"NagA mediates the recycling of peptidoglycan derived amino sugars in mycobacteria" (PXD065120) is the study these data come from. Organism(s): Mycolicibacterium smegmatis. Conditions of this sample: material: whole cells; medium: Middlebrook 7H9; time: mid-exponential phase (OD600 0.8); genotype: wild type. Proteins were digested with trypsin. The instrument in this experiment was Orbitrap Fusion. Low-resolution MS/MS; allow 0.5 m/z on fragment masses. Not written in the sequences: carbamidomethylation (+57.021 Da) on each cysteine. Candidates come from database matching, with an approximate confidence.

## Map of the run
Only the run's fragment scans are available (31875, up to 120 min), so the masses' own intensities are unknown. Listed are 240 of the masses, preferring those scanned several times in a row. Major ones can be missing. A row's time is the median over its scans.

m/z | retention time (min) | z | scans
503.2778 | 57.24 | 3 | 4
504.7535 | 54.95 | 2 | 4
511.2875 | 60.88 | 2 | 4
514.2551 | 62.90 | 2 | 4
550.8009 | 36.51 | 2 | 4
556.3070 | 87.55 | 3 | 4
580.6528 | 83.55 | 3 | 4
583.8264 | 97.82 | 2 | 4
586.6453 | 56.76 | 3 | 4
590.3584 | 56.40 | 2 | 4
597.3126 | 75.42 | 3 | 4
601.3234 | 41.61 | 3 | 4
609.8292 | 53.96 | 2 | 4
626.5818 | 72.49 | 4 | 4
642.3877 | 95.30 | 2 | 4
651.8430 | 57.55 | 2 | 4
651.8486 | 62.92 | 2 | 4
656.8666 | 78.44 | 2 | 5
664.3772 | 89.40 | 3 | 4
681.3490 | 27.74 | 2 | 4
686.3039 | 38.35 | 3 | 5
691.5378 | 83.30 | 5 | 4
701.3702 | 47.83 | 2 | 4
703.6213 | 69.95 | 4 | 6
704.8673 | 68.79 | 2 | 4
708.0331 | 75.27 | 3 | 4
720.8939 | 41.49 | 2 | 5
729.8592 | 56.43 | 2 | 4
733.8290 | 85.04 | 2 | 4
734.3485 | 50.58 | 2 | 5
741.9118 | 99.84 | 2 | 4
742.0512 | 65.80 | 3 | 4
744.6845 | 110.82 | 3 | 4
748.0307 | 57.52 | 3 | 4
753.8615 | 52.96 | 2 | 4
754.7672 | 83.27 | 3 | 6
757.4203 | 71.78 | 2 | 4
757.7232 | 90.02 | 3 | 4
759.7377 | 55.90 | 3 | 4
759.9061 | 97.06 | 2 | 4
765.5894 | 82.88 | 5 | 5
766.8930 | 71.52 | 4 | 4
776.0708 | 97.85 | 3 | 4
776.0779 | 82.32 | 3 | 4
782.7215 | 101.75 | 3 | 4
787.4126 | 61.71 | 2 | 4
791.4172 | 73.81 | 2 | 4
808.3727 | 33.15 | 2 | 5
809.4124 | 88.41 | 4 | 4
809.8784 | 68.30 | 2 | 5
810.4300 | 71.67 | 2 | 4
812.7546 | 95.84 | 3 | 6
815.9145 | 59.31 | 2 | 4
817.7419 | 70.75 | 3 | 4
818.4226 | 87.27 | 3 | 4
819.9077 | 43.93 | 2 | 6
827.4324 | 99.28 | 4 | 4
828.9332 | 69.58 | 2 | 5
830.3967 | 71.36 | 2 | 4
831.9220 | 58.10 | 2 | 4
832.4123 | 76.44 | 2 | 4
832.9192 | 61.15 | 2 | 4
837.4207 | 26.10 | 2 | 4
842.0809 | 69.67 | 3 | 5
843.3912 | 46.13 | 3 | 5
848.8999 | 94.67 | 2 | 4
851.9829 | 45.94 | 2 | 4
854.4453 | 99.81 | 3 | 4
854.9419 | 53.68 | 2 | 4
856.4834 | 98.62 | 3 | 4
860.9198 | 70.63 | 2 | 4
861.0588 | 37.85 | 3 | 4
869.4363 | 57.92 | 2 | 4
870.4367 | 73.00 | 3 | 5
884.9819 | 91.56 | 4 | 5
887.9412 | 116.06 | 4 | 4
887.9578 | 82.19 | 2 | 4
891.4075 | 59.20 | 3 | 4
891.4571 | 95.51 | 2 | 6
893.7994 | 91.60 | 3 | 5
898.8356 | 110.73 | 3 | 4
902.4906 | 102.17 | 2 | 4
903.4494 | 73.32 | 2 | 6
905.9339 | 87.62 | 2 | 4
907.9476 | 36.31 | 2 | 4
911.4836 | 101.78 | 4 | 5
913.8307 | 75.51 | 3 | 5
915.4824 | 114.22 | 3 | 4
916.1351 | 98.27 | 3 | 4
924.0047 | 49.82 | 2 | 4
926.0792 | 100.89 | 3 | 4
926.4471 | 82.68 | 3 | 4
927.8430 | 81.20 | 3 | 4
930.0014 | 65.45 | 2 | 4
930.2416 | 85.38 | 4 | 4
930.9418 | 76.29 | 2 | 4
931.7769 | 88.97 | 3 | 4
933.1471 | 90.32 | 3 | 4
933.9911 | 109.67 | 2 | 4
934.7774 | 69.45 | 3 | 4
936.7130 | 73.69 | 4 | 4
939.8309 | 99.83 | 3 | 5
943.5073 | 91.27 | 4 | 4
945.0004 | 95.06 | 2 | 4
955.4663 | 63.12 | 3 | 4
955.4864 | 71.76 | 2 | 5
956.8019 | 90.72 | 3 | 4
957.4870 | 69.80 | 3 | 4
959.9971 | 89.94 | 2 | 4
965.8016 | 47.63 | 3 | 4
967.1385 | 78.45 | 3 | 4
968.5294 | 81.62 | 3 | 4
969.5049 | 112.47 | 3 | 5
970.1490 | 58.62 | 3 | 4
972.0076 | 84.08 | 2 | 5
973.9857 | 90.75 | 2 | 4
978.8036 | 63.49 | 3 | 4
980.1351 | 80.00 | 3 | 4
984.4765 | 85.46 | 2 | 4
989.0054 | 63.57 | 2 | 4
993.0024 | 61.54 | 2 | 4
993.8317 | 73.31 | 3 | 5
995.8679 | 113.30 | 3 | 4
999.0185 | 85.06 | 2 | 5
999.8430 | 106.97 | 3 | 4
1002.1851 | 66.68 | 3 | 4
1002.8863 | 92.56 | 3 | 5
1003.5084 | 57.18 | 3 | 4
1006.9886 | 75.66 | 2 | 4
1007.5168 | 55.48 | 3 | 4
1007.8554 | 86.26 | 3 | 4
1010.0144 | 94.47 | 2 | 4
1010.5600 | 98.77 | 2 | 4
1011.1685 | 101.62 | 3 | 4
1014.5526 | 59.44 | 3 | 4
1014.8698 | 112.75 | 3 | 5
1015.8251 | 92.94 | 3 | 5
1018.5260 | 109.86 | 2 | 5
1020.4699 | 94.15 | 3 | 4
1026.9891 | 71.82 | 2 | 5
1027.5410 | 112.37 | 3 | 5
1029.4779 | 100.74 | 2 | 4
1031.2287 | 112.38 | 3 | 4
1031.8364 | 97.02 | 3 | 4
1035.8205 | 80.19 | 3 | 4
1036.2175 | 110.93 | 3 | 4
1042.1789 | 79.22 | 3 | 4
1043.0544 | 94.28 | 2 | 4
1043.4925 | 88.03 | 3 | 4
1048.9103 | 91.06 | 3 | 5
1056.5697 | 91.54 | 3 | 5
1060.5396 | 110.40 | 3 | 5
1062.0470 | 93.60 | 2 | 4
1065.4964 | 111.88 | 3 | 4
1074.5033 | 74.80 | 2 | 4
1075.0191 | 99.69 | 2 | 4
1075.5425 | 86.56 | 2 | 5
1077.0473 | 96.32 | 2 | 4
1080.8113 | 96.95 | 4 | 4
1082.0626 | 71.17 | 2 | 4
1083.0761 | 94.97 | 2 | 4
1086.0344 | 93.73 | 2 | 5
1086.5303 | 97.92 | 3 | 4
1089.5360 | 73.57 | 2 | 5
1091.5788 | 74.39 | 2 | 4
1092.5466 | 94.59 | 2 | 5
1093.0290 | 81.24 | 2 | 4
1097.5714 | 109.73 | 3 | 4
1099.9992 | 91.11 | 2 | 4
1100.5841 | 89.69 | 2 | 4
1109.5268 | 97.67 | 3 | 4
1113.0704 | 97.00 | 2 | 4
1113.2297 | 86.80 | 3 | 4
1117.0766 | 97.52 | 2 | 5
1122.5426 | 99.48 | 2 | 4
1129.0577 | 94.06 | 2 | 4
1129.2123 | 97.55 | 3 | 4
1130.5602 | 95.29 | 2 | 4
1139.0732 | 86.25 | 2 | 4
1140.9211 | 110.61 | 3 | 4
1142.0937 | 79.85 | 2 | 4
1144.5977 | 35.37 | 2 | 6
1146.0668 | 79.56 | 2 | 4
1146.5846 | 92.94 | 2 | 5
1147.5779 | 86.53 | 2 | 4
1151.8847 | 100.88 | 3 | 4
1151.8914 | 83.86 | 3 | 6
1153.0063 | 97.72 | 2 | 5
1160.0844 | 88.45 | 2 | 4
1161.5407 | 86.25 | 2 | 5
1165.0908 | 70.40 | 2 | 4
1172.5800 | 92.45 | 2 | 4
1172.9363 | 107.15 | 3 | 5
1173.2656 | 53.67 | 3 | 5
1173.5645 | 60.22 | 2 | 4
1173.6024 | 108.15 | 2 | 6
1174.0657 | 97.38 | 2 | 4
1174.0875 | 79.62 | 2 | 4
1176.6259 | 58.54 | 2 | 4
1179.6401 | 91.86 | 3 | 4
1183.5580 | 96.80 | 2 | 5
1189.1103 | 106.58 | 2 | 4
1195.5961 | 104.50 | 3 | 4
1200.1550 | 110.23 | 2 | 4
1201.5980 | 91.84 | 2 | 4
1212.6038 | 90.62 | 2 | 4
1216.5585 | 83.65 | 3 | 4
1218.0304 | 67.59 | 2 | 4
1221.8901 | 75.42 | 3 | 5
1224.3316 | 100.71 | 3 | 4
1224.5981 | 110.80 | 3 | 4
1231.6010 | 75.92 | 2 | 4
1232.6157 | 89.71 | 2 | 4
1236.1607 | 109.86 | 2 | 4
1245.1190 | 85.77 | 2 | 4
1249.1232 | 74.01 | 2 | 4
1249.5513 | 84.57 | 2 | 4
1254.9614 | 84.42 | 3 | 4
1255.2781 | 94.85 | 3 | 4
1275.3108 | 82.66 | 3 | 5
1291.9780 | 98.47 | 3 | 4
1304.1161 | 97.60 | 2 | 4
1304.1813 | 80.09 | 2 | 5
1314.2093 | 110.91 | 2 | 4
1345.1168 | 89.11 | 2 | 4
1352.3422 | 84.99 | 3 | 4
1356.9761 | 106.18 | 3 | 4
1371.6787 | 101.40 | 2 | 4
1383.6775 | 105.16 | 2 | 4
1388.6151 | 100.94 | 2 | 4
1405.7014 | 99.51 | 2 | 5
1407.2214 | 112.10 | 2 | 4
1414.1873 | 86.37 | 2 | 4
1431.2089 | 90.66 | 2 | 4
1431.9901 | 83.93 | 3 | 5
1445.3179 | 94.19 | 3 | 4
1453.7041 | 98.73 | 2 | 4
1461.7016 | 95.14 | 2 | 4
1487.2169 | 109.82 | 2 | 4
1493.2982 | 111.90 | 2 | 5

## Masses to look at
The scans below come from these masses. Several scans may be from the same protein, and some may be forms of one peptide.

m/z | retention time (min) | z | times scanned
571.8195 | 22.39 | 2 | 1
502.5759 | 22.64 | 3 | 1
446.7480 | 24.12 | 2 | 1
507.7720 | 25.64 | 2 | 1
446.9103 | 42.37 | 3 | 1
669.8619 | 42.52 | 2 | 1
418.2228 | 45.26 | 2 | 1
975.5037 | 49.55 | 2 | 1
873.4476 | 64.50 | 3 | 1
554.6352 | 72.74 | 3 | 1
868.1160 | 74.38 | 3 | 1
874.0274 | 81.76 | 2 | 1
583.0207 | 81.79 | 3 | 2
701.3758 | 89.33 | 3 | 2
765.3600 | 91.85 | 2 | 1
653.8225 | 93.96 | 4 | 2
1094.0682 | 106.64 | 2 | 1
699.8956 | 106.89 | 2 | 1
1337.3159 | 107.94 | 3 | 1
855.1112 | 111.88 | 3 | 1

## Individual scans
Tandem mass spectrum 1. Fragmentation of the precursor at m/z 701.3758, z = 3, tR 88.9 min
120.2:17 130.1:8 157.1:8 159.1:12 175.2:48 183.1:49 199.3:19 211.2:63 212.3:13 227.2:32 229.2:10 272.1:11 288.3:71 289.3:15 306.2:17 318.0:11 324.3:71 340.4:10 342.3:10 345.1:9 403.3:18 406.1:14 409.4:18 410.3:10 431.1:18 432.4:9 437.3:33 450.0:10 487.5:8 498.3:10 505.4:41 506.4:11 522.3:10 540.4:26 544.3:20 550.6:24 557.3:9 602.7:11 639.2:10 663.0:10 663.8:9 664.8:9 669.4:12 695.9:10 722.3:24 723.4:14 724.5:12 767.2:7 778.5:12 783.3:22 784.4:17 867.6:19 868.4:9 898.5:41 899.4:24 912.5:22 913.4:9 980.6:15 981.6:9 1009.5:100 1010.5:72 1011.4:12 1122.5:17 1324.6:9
Ion assignments:
157.1 y1-18
175.2 y1
183.1 a2
211.2 b2
288.3 y2
306.2 b3-18
324.3 b3
403.3 y3
409.4 a4
437.3 b4
505.4 y8^2
522.3 y4-18
540.4 y4
663.0 y11^2
669.4 y5
778.5 b7
783.3 y6
912.5 y7
913.4 y7 13C
980.6 b9
981.6 b9 13C
1009.5 y8
1010.5 y8 13C
1122.5 y9
1324.6 y11
Assignment: IPLLLLDSDIPENEHDLR - very strong, 99%
Protein: glycogen phosphorylase (MSMEG_4915, A0R1Y2)

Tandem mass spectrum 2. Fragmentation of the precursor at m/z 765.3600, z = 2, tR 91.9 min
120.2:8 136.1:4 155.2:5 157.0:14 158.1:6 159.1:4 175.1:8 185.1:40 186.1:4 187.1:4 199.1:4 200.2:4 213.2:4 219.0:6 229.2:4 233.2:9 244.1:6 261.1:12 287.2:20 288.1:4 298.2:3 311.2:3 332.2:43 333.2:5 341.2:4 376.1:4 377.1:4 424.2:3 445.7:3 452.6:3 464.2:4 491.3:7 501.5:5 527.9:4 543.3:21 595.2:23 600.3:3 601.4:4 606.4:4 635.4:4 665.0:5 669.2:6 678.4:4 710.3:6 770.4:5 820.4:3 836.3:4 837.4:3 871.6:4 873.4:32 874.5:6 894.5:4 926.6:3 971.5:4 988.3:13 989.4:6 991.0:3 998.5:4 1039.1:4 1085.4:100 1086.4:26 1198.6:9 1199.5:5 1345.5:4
Ion assignments:
120.2 imm(F)
136.1 imm(Y)
157.0 y1-18 or a2
175.1 y1
185.1 b2
229.2 y2-17
332.2 b3
377.1 y3
464.2 y4
543.3 y9^2
595.2 y5
710.3 y6
820.4 b7
873.4 y7
874.5 y7 13C
988.3 y8
989.4 y8 13C
1085.4 y9
1086.4 y9 13C
1198.6 y10
1199.5 y10 13C
1345.5 y11
Assignment: IAFLPDYDMSMAR - very strong, 99%
Protein: glycogen phosphorylase (MSMEG_4915, A0R1Y2)

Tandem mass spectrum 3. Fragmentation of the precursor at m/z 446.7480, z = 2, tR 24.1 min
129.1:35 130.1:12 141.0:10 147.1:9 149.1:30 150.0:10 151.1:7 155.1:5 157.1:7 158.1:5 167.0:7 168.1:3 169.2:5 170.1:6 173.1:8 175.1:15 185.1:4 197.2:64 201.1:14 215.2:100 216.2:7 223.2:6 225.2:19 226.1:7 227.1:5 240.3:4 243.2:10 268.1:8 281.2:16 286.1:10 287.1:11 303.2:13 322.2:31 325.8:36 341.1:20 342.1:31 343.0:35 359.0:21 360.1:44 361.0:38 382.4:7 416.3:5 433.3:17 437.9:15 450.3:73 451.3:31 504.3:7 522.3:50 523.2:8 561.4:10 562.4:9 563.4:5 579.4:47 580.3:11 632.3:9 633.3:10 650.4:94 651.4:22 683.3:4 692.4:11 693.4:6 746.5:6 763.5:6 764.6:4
Ion assignments:
129.1 y1-18
147.1 y1
215.2 a2
225.2 b2-18
243.2 b2
286.1 a3
303.2 y2
325.8 y5^2
382.4 y6^2
433.3 y3-17
437.9 p-18^2
450.3 y3
561.4 y4-18
579.4 y4
580.3 y4 13C
632.3 y5-18
633.3 y5-17
650.4 y5
651.4 y5 13C
763.5 y6
764.6 y6 13C
Assignment: ELAEFRK - very strong, 99%
Protein: glycogen phosphorylase (MSMEG_4915, A0R1Y2)

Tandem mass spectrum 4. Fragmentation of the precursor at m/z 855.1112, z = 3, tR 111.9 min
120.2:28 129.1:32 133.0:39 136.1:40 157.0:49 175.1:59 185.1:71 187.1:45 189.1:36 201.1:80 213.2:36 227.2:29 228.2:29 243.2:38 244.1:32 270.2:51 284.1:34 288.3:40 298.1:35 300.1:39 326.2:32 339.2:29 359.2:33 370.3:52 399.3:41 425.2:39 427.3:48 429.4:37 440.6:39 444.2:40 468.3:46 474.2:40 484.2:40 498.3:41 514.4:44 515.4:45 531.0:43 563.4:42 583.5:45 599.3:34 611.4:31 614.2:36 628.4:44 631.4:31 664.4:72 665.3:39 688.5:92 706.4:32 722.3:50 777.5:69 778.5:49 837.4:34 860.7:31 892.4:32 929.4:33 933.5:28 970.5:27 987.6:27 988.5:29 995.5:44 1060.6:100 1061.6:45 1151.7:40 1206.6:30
Ion assignments:
120.2 imm(F)
129.1 b2
175.1 y1
563.4 y5
664.4 y6
665.3 y6 13C
777.5 y7
933.5 y17^2
970.5 a10
1060.6 y10
1061.6 y10 13C
Assignment: GAAEAELGWIATAFDPSVLTIGFAR - strong, 90%
Protein: glycogen phosphorylase (MSMEG_4915, A0R1Y2)

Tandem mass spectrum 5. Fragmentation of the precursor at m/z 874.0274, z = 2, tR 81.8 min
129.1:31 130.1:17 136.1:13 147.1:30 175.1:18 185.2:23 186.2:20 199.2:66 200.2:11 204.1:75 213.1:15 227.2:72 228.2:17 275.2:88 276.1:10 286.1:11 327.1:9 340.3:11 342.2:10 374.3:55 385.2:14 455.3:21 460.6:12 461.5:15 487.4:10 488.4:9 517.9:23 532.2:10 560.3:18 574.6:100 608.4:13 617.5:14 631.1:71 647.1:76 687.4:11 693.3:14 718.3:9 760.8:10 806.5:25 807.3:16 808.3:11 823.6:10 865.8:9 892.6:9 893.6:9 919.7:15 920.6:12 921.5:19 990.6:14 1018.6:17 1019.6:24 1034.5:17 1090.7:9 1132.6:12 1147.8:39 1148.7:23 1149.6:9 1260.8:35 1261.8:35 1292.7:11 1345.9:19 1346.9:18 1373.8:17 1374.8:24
Ion assignments:
129.1 y1-18
147.1 y1
199.2 a2
204.1 y2
227.2 b2
275.2 y3
340.3 b3
374.3 y4
455.3 b4
487.4 y5
574.6 b10^2
631.1 b11^2
647.1 y12^2
687.4 b12^2
806.5 b7-17
807.3 b7-17 13C
823.6 b7
1019.6 b9
1147.8 b10
1148.7 b10 13C
1260.8 b11
1261.8 b11 13C
1292.7 y12
1345.9 a12
1373.8 b12
Assignment: LLLDPDRPVQLIVAGK - very strong, 99%
Protein: glycogen phosphorylase (MSMEG_4915, A0R1Y2)

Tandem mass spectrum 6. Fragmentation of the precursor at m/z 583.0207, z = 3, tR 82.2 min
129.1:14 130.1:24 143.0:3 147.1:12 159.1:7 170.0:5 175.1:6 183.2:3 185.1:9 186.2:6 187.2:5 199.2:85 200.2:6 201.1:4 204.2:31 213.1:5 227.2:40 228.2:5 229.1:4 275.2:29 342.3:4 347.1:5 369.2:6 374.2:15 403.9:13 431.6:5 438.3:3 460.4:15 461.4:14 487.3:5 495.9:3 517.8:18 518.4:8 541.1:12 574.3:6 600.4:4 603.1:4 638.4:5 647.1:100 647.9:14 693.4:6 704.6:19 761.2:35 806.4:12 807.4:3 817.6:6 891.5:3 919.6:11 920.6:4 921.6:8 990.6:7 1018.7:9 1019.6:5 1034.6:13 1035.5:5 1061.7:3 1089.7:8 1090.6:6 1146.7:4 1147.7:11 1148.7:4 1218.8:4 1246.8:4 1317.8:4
The same neutral mass as scan 5, at another charge and at about the same time. The peaks in common include scan 5's b10, b10^2, y1, y2, y3, y4, y5 and y12^2.
Ion assignments:
129.1 y1-18
130.1 y1-17
147.1 y1
199.2 a2
204.2 y2
227.2 b2
275.2 y3
374.2 y4
487.3 y5
541.1 y10^2
574.3 b10^2
600.4 y6
647.1 y12^2
704.6 y13^2
761.2 y14^2
806.4 b7-17
807.4 b7-17 13C
817.6 y15^2
920.6 b8
1019.6 b9
1147.7 b10
1148.7 b10 13C
Assignment: LLLDPDRPVQLIVAGK - very strong, 99%
Protein: glycogen phosphorylase (MSMEG_4915, A0R1Y2)

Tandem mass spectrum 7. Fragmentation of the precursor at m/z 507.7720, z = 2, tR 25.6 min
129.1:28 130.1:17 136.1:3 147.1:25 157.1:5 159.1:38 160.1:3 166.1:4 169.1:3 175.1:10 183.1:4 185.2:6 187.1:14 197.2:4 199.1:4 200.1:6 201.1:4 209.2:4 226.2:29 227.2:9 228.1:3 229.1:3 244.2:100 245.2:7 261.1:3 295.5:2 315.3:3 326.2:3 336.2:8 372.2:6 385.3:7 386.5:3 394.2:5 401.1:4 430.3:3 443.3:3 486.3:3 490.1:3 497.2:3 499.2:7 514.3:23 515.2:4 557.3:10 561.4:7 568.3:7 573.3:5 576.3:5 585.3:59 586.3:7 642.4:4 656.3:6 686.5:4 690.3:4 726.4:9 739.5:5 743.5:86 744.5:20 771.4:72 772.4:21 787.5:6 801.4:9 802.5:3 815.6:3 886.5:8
Ion assignments:
129.1 a1 or y1-18
147.1 y1
159.1 imm(W)
226.2 y2-18
244.2 y2
385.3 b3
430.3 y3
486.3 a4
497.2 b4-17
514.3 b4
515.2 b4 13C
557.3 a5
568.3 b5-17
585.3 b5
586.3 b5 13C
771.4 b6
772.4 b6 13C
Assignment: RVEEAWPK - very strong, 99%
Protein: glycogen phosphorylase (MSMEG_4915, A0R1Y2)

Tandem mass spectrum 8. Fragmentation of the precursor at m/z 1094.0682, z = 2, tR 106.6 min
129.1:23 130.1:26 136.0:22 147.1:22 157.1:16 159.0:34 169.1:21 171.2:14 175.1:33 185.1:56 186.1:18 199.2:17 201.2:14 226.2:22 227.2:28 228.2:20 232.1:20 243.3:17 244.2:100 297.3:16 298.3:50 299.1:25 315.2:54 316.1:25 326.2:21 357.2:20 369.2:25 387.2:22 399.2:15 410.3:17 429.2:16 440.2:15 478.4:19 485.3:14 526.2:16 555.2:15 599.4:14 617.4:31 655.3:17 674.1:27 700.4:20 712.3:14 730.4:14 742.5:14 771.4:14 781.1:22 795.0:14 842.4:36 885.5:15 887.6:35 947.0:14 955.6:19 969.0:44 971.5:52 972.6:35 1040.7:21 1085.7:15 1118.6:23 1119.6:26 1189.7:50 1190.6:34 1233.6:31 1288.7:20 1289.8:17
Ion assignments:
129.1 a1 or y1-18
130.1 y1-17
136.0 imm(Y)
147.1 y1
226.2 y2-18
227.2 y2-17
244.2 y2 or a2
297.3 y3-18
315.2 y3
369.2 b3-18
387.2 b3
485.3 y5
599.4 y6
700.4 b6
730.4 b13^2
771.4 b7
795.0 b14^2
842.4 b8
887.6 b16^2
955.6 b9
1118.6 b10
1233.6 b11
Assignment: RDDLEAAALYDLLENAVAPK - very strong, 99%
Protein: glycogen phosphorylase (MSMEG_4915, A0R1Y2)

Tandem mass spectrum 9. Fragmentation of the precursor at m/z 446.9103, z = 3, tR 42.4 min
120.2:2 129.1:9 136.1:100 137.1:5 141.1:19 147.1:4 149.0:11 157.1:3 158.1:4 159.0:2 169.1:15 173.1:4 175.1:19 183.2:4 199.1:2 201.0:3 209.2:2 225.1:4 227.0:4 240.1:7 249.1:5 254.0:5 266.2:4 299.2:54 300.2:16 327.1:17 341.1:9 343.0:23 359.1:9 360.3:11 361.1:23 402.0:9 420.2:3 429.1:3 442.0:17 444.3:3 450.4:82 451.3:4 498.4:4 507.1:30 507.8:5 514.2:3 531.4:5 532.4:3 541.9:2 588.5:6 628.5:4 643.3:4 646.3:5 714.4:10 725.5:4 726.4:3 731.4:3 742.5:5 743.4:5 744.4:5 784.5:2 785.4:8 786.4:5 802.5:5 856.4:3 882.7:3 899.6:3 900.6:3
Ion assignments:
136.1 imm(Y)
175.1 y1
299.2 a2
327.1 b2
402.0 y7^2
444.3 y3
450.4 y8^2
507.1 y9^2
531.4 y4
588.5 y10^2
714.4 y6-17
731.4 y6
802.5 y7
899.6 y8
Assignment: YYLPAAESLRR - very strong, 99%
Protein: glycogen phosphorylase (MSMEG_4915, A0R1Y2)

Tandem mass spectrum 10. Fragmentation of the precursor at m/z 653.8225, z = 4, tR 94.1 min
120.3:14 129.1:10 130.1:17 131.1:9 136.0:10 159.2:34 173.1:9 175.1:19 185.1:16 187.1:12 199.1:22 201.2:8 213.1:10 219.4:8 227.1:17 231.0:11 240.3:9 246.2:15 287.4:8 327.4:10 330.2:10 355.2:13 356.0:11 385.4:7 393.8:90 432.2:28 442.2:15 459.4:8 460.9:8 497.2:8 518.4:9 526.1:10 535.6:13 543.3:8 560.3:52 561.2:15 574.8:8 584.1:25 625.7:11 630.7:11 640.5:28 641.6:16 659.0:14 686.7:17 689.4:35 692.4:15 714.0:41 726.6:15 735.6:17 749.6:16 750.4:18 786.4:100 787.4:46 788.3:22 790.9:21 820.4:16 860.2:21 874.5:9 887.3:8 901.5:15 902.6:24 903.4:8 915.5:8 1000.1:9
Ion assignments:
159.2 imm(W)
175.1 y1
246.2 y2
393.8 y6^2
432.2 y3
442.2 b3-18
560.3 y4
561.2 y4 13C
640.5 b10^2
689.4 y5
714.0 b11^2
749.6 b12^2
786.4 y6
787.4 y6 13C
790.9 b13-18^2
901.5 y7
Assignment: WSWHKPTQDLFATIDPEQWAR - very strong, 99%
Protein: glycogen phosphorylase (MSMEG_4915, A0R1Y2)

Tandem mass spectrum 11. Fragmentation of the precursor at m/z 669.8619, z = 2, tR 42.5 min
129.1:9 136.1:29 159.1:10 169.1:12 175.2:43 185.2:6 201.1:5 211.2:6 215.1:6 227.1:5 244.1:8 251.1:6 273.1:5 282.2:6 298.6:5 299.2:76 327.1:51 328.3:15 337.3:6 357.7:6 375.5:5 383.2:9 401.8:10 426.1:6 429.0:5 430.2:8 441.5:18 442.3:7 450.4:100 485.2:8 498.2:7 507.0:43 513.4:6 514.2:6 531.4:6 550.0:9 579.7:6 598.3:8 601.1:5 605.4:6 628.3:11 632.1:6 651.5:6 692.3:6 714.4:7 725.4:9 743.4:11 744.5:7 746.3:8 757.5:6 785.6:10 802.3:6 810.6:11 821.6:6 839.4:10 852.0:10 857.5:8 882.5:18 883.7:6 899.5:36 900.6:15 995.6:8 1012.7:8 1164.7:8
Same neutral mass as scan 9, at another charge and at about the same time. The peaks in common include that scan's b2, y1, y4, y7^2, y8, y8^2 and y9^2.
Ion assignments:
175.2 y1
299.2 a2
327.1 b2
401.8 y7^2
441.5 y8-18^2
450.4 y8^2
507.0 y9^2
513.4 y4-18
531.4 y4
714.4 y6-17
785.6 y7-17
882.5 y8-17
899.5 y8
900.6 y8 13C
995.6 y9-17
1012.7 y9
1164.7 b10
Assignment: YYLPAAESLRR - very strong, 99%
Protein: glycogen phosphorylase (MSMEG_4915, A0R1Y2)

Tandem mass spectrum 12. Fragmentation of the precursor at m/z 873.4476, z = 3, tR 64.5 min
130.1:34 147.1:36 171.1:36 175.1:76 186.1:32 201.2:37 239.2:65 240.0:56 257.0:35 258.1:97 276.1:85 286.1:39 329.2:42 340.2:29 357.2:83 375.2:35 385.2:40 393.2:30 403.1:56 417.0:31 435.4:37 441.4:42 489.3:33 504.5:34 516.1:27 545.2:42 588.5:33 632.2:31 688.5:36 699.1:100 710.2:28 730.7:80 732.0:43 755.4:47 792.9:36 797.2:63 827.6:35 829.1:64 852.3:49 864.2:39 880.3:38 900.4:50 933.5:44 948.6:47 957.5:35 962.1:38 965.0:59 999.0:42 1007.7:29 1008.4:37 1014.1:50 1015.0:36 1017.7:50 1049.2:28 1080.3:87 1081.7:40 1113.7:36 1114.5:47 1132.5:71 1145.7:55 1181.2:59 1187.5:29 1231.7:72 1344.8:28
Ion assignments:
147.1 y1 or a2
175.1 b2
276.1 b3
375.2 b4
393.2 y3
829.1 y15^2
1007.7 y8
1049.2 y19^2
1113.7 b21^2
1187.5 b22^2
Assignment: SSTVFTTHTPVPAGIDRFPVDM[Oxidation]VK - strong, 90%
Protein: glycogen phosphorylase (MSMEG_4915, A0R1Y2)

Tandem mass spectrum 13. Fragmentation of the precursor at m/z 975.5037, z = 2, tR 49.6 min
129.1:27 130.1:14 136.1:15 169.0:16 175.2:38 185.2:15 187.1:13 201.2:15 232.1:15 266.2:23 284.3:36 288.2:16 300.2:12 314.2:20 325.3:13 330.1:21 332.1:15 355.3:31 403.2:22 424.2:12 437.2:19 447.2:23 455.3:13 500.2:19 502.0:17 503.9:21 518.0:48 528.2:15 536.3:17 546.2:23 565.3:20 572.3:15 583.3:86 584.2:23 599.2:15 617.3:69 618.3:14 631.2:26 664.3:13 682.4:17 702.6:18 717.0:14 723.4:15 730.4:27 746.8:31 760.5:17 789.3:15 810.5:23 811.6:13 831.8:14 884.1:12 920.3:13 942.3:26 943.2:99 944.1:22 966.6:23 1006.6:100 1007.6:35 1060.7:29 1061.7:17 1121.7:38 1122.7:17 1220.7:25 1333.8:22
Ion assignments:
129.1 y1-18
187.1 a2
266.2 y2-18
284.3 y2
330.1 b3
355.3 y3
403.2 a4
503.9 y9^2
528.2 b5-18
546.2 b5
565.3 y5-18
583.3 y5
584.2 y5 13C
599.2 b6-18
617.3 b6
618.3 b6 13C
664.3 y6-18
682.4 y6
730.4 b7
760.5 y14^2
810.5 y7
811.6 y7 13C
966.6 p-18^2
1006.6 y9
1007.6 y9 13C
1121.7 y10
1122.7 y10 13C
1220.7 y11
1333.8 y12
Assignment: VDDTDAIVDPVKVPMAHK - very strong, 99%
Protein: glycogen phosphorylase (MSMEG_4915, A0R1Y2)

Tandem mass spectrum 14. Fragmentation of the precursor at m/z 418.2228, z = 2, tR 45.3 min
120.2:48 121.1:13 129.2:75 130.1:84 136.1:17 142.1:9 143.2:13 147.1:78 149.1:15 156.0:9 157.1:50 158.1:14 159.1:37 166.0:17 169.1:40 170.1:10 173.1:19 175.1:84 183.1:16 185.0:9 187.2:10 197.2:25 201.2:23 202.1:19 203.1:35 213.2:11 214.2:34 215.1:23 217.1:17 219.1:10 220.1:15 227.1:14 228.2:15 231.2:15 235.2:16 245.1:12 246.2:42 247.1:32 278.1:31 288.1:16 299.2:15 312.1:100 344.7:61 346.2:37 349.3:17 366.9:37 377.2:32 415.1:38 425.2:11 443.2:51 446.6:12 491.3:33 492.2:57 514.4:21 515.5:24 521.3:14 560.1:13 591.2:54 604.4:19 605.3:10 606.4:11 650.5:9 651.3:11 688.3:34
Ion assignments:
147.1 y1
217.1 a2
227.1 b2-18
228.2 y2-18
245.1 b2
246.2 y2
344.7 y6^2
377.2 y3
492.2 y4
591.2 y5
688.3 y6
Assignment: FPVDMVK - very strong, 99%
Protein: glycogen phosphorylase (MSMEG_4915, A0R1Y2)

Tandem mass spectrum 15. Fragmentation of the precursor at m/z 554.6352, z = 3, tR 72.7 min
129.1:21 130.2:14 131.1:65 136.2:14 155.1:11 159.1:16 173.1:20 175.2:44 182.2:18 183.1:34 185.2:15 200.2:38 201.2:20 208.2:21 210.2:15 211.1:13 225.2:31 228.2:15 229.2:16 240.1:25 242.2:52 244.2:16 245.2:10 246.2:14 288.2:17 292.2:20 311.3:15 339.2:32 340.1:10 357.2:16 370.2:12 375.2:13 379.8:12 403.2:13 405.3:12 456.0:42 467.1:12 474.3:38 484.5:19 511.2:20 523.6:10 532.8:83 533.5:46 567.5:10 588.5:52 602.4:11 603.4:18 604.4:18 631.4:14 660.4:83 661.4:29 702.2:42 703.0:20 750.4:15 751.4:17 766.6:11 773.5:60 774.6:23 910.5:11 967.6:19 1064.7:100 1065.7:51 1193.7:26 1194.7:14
Ion assignments:
159.1 imm(W)
175.2 y1
242.2 b2
288.2 y2
339.2 b6-18^2
370.2 b3
456.0 y6^2
474.3 y3
484.5 y7^2
532.8 y8^2
660.4 y4
661.4 y4 13C
773.5 y5
774.6 y5 13C
910.5 y6
967.6 y7
1064.7 y8
1065.7 y8 13C
1193.7 y9
1194.7 y9 13C
Assignment: LQQVEPGHLWWIR - very strong, 99%
Protein: glycogen phosphorylase (MSMEG_4915, A0R1Y2)

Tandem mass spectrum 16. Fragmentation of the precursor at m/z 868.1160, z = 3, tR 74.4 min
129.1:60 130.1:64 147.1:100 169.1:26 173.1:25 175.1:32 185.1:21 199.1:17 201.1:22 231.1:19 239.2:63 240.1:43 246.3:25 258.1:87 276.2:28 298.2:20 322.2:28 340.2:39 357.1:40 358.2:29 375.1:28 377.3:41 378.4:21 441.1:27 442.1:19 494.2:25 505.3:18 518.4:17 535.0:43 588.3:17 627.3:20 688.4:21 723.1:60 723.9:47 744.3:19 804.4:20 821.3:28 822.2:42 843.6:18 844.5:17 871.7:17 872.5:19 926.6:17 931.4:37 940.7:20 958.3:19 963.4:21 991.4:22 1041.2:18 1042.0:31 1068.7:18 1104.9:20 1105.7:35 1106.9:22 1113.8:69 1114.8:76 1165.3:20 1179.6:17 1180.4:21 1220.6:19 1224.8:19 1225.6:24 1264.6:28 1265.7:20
Against scan 12, the neutral mass is about 15.99 Da lighter. The peaks in common include scan 12's b2, b3, b4 and b21^2. Shifted by that mass, divided by the ion's charge: scan 12's b22^2 to 1179.6, y3 to 377.3, y8 to 991.4, y15^2 to 821.3, y19^2 to 1041.2.
Ion assignments:
129.1 y1-18
147.1 y1
175.1 b2
246.3 y2
258.1 b3-18
276.2 b3
357.1 b4-18
375.1 b4
377.3 y3
627.3 y17^3
688.4 y6
723.1 y13^2
821.3 y15^2
871.7 y16^2
958.3 b18^2
991.4 y8
1041.2 y19^2
1113.8 b21^2
1114.8 y20^2
1179.6 b22^2
Assignment: SSTVFTTHTPVPAGIDRFPVDMVK - very strong, 99%
Protein: glycogen phosphorylase (MSMEG_4915, A0R1Y2)

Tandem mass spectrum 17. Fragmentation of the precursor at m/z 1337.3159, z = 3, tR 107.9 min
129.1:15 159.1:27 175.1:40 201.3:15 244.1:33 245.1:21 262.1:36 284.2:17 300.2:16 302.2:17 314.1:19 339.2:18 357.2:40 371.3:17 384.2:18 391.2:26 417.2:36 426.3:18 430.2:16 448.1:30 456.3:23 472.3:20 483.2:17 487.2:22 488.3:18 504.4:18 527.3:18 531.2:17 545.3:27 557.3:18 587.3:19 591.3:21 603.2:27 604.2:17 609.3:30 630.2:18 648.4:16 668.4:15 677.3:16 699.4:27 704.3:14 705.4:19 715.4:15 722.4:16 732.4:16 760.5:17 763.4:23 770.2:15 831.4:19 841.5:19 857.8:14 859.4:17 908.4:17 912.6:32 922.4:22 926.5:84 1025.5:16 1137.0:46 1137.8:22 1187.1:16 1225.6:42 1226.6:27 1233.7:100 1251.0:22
Ion assignments:
159.1 imm(W)
175.1 y1
456.3 y3-18
591.3 b5-18
609.3 b5
699.4 y5
704.3 b6-18
705.4 b6-17
722.4 b6
841.5 y7
908.4 b7
1137.0 y21^2
1225.6 y10
1226.6 y10 13C
1251.0 y23^2
Assignment: SMFNELWPGFDADEVPIGSITNGVHAPTWAAPQWLR - strong, 90%
Protein: glycogen phosphorylase (MSMEG_4915, A0R1Y2)

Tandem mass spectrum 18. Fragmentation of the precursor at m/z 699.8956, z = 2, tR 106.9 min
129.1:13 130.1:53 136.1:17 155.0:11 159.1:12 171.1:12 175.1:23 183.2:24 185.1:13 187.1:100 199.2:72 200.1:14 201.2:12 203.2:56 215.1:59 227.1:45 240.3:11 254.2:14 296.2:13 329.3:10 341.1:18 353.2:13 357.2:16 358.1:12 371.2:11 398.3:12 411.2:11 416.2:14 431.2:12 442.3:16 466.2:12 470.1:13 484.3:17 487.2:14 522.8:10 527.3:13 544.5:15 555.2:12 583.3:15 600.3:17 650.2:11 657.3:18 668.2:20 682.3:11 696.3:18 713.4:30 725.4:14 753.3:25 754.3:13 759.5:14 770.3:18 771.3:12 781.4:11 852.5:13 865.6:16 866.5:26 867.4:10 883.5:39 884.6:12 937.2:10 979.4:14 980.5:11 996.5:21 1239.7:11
Ion assignments:
185.1 y2-18
199.2 a2
203.2 y2
227.1 b2
442.3 a5
696.3 b7-17
713.4 b7
865.6 b9-18
866.5 b9-17
867.4 b9-17 13C
883.5 b9
884.6 b9 13C
996.5 b10
Assignment: LLAGDNELGLVTLA - strong, 90%
Protein: glycogen phosphorylase (MSMEG_4915, A0R1Y2)

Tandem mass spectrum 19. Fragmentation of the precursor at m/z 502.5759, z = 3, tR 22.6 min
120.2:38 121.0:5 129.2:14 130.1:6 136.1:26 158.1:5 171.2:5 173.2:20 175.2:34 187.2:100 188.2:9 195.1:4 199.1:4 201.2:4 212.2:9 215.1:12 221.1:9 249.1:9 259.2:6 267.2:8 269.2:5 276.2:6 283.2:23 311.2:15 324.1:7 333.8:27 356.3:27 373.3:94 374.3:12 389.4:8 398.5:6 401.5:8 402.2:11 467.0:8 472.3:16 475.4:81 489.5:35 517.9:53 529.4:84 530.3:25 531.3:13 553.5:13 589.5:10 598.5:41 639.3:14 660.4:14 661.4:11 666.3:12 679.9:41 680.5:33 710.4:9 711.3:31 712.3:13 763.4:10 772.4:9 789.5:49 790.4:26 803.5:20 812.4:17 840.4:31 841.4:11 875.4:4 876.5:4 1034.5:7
Ion assignments:
120.2 imm(F)
136.1 imm(Y)
158.1 y1-17
175.2 y1
187.2 y3^2
259.2 y2-17
276.2 y2
283.2 a2
311.2 b2
333.8 y6^2
373.3 y3
374.3 y3 13C
389.4 y7-18^2
398.5 y7^2
472.3 y4
489.5 b7^2
517.9 b8^2
529.4 y5
530.3 y5 13C
589.5 y10-18^2
598.5 y10^2
666.3 y6 or b11^2
679.9 y11^2
711.3 b5
712.3 b5 13C
840.4 b6
841.4 b6 13C
1034.5 b8
Assignment: FYERDEHGVPTR - very strong, 99%
Protein: glycogen phosphorylase (MSMEG_4915, A0R1Y2)

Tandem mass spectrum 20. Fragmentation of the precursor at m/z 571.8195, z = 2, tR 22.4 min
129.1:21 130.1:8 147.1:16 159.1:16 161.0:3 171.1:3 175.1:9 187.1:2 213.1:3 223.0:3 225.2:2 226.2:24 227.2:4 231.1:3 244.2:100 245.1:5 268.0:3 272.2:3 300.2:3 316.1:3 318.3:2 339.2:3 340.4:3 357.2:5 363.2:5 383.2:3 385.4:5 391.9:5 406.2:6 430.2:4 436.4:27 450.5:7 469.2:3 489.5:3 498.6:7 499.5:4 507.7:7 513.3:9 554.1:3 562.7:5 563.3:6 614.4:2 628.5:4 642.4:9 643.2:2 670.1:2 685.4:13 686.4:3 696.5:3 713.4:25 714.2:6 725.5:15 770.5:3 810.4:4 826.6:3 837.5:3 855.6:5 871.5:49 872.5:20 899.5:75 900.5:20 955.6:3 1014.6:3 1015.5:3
Relative to scan 7, this peptide measures about 128.09 Da heavier. Shared peaks include that scan's y1, y2 and y3. Moved by the same mass: scan 7's b3 to 513.3 (b4 here), b4 to 642.4 (b5 here), b5 to 713.4 (b6 here), b6 to 899.5 (b7 here).
Ion assignments:
129.1 y1-18
147.1 y1
159.1 imm(W)
226.2 y2-18
244.2 y2
430.2 y3
513.3 b4
614.4 a5
642.4 b5
643.2 b5 13C
685.4 a6
713.4 b6
714.2 b6 13C
871.5 a7
899.5 b7
900.5 b7 13C
1014.6 y8
Assignment: KRVEEAWPK - very strong, 99%
Protein: glycogen phosphorylase (MSMEG_4915, A0R1Y2)

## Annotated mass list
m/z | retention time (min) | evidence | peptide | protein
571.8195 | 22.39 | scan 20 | KRVEEAWPK | glycogen phosphorylase (A0R1Y2)
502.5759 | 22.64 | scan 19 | FYERDEHGVPTR | glycogen phosphorylase (A0R1Y2)
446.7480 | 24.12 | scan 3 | ELAEFRK | glycogen phosphorylase (A0R1Y2)
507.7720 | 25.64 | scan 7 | RVEEAWPK | glycogen phosphorylase (A0R1Y2)
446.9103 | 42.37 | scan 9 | YYLPAAESLRR | glycogen phosphorylase (A0R1Y2)
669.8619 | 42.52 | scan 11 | YYLPAAESLRR | glycogen phosphorylase (A0R1Y2)
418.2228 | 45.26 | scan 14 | FPVDMVK | glycogen phosphorylase (A0R1Y2)
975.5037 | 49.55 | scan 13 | VDDTDAIVDPVKVPMAHK | glycogen phosphorylase (A0R1Y2)
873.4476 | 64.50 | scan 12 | SSTVFTTHTPVPAGIDRFPVDM[Oxidation]VK | glycogen phosphorylase (A0R1Y2)
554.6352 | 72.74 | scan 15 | LQQVEPGHLWWIR | glycogen phosphorylase (A0R1Y2)
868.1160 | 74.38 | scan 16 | SSTVFTTHTPVPAGIDRFPVDMVK | glycogen phosphorylase (A0R1Y2)
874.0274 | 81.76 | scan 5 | LLLDPDRPVQLIVAGK | glycogen phosphorylase (A0R1Y2)
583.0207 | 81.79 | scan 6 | LLLDPDRPVQLIVAGK | glycogen phosphorylase (A0R1Y2)
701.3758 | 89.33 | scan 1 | IPLLLLDSDIPENEHDLR | glycogen phosphorylase (A0R1Y2)
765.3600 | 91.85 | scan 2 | IAFLPDYDMSMAR | glycogen phosphorylase (A0R1Y2)
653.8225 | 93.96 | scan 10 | WSWHKPTQDLFATIDPEQWAR | glycogen phosphorylase (A0R1Y2)
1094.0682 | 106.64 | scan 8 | RDDLEAAALYDLLENAVAPK | glycogen phosphorylase (A0R1Y2)
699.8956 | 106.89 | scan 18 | LLAGDNELGLVTLA | glycogen phosphorylase (A0R1Y2)
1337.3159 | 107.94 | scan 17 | SMFNELWPGFDADEVPIGSITNGVHAPTWAAPQWLR | glycogen phosphorylase (A0R1Y2)
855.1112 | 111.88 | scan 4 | GAAEAELGWIATAFDPSVLTIGFAR | glycogen phosphorylase (A0R1Y2)

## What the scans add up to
- Scans 1, 2, 3, 4, 5, 6, 7, 8, 9, 10, 11, 12, 13, 14, 15, 16, 17, 18, 19 and 20: 17 peptides of glycogen phosphorylase (MSMEG_4915, A0R1Y2). These scans cover residues 29-49, 219-236, 314-337, 399-434, 457-469, 492-516, 537-552, 580-592, 657-688, 717-727, 742-756, 802-819 and 853-866 of its 866 residues.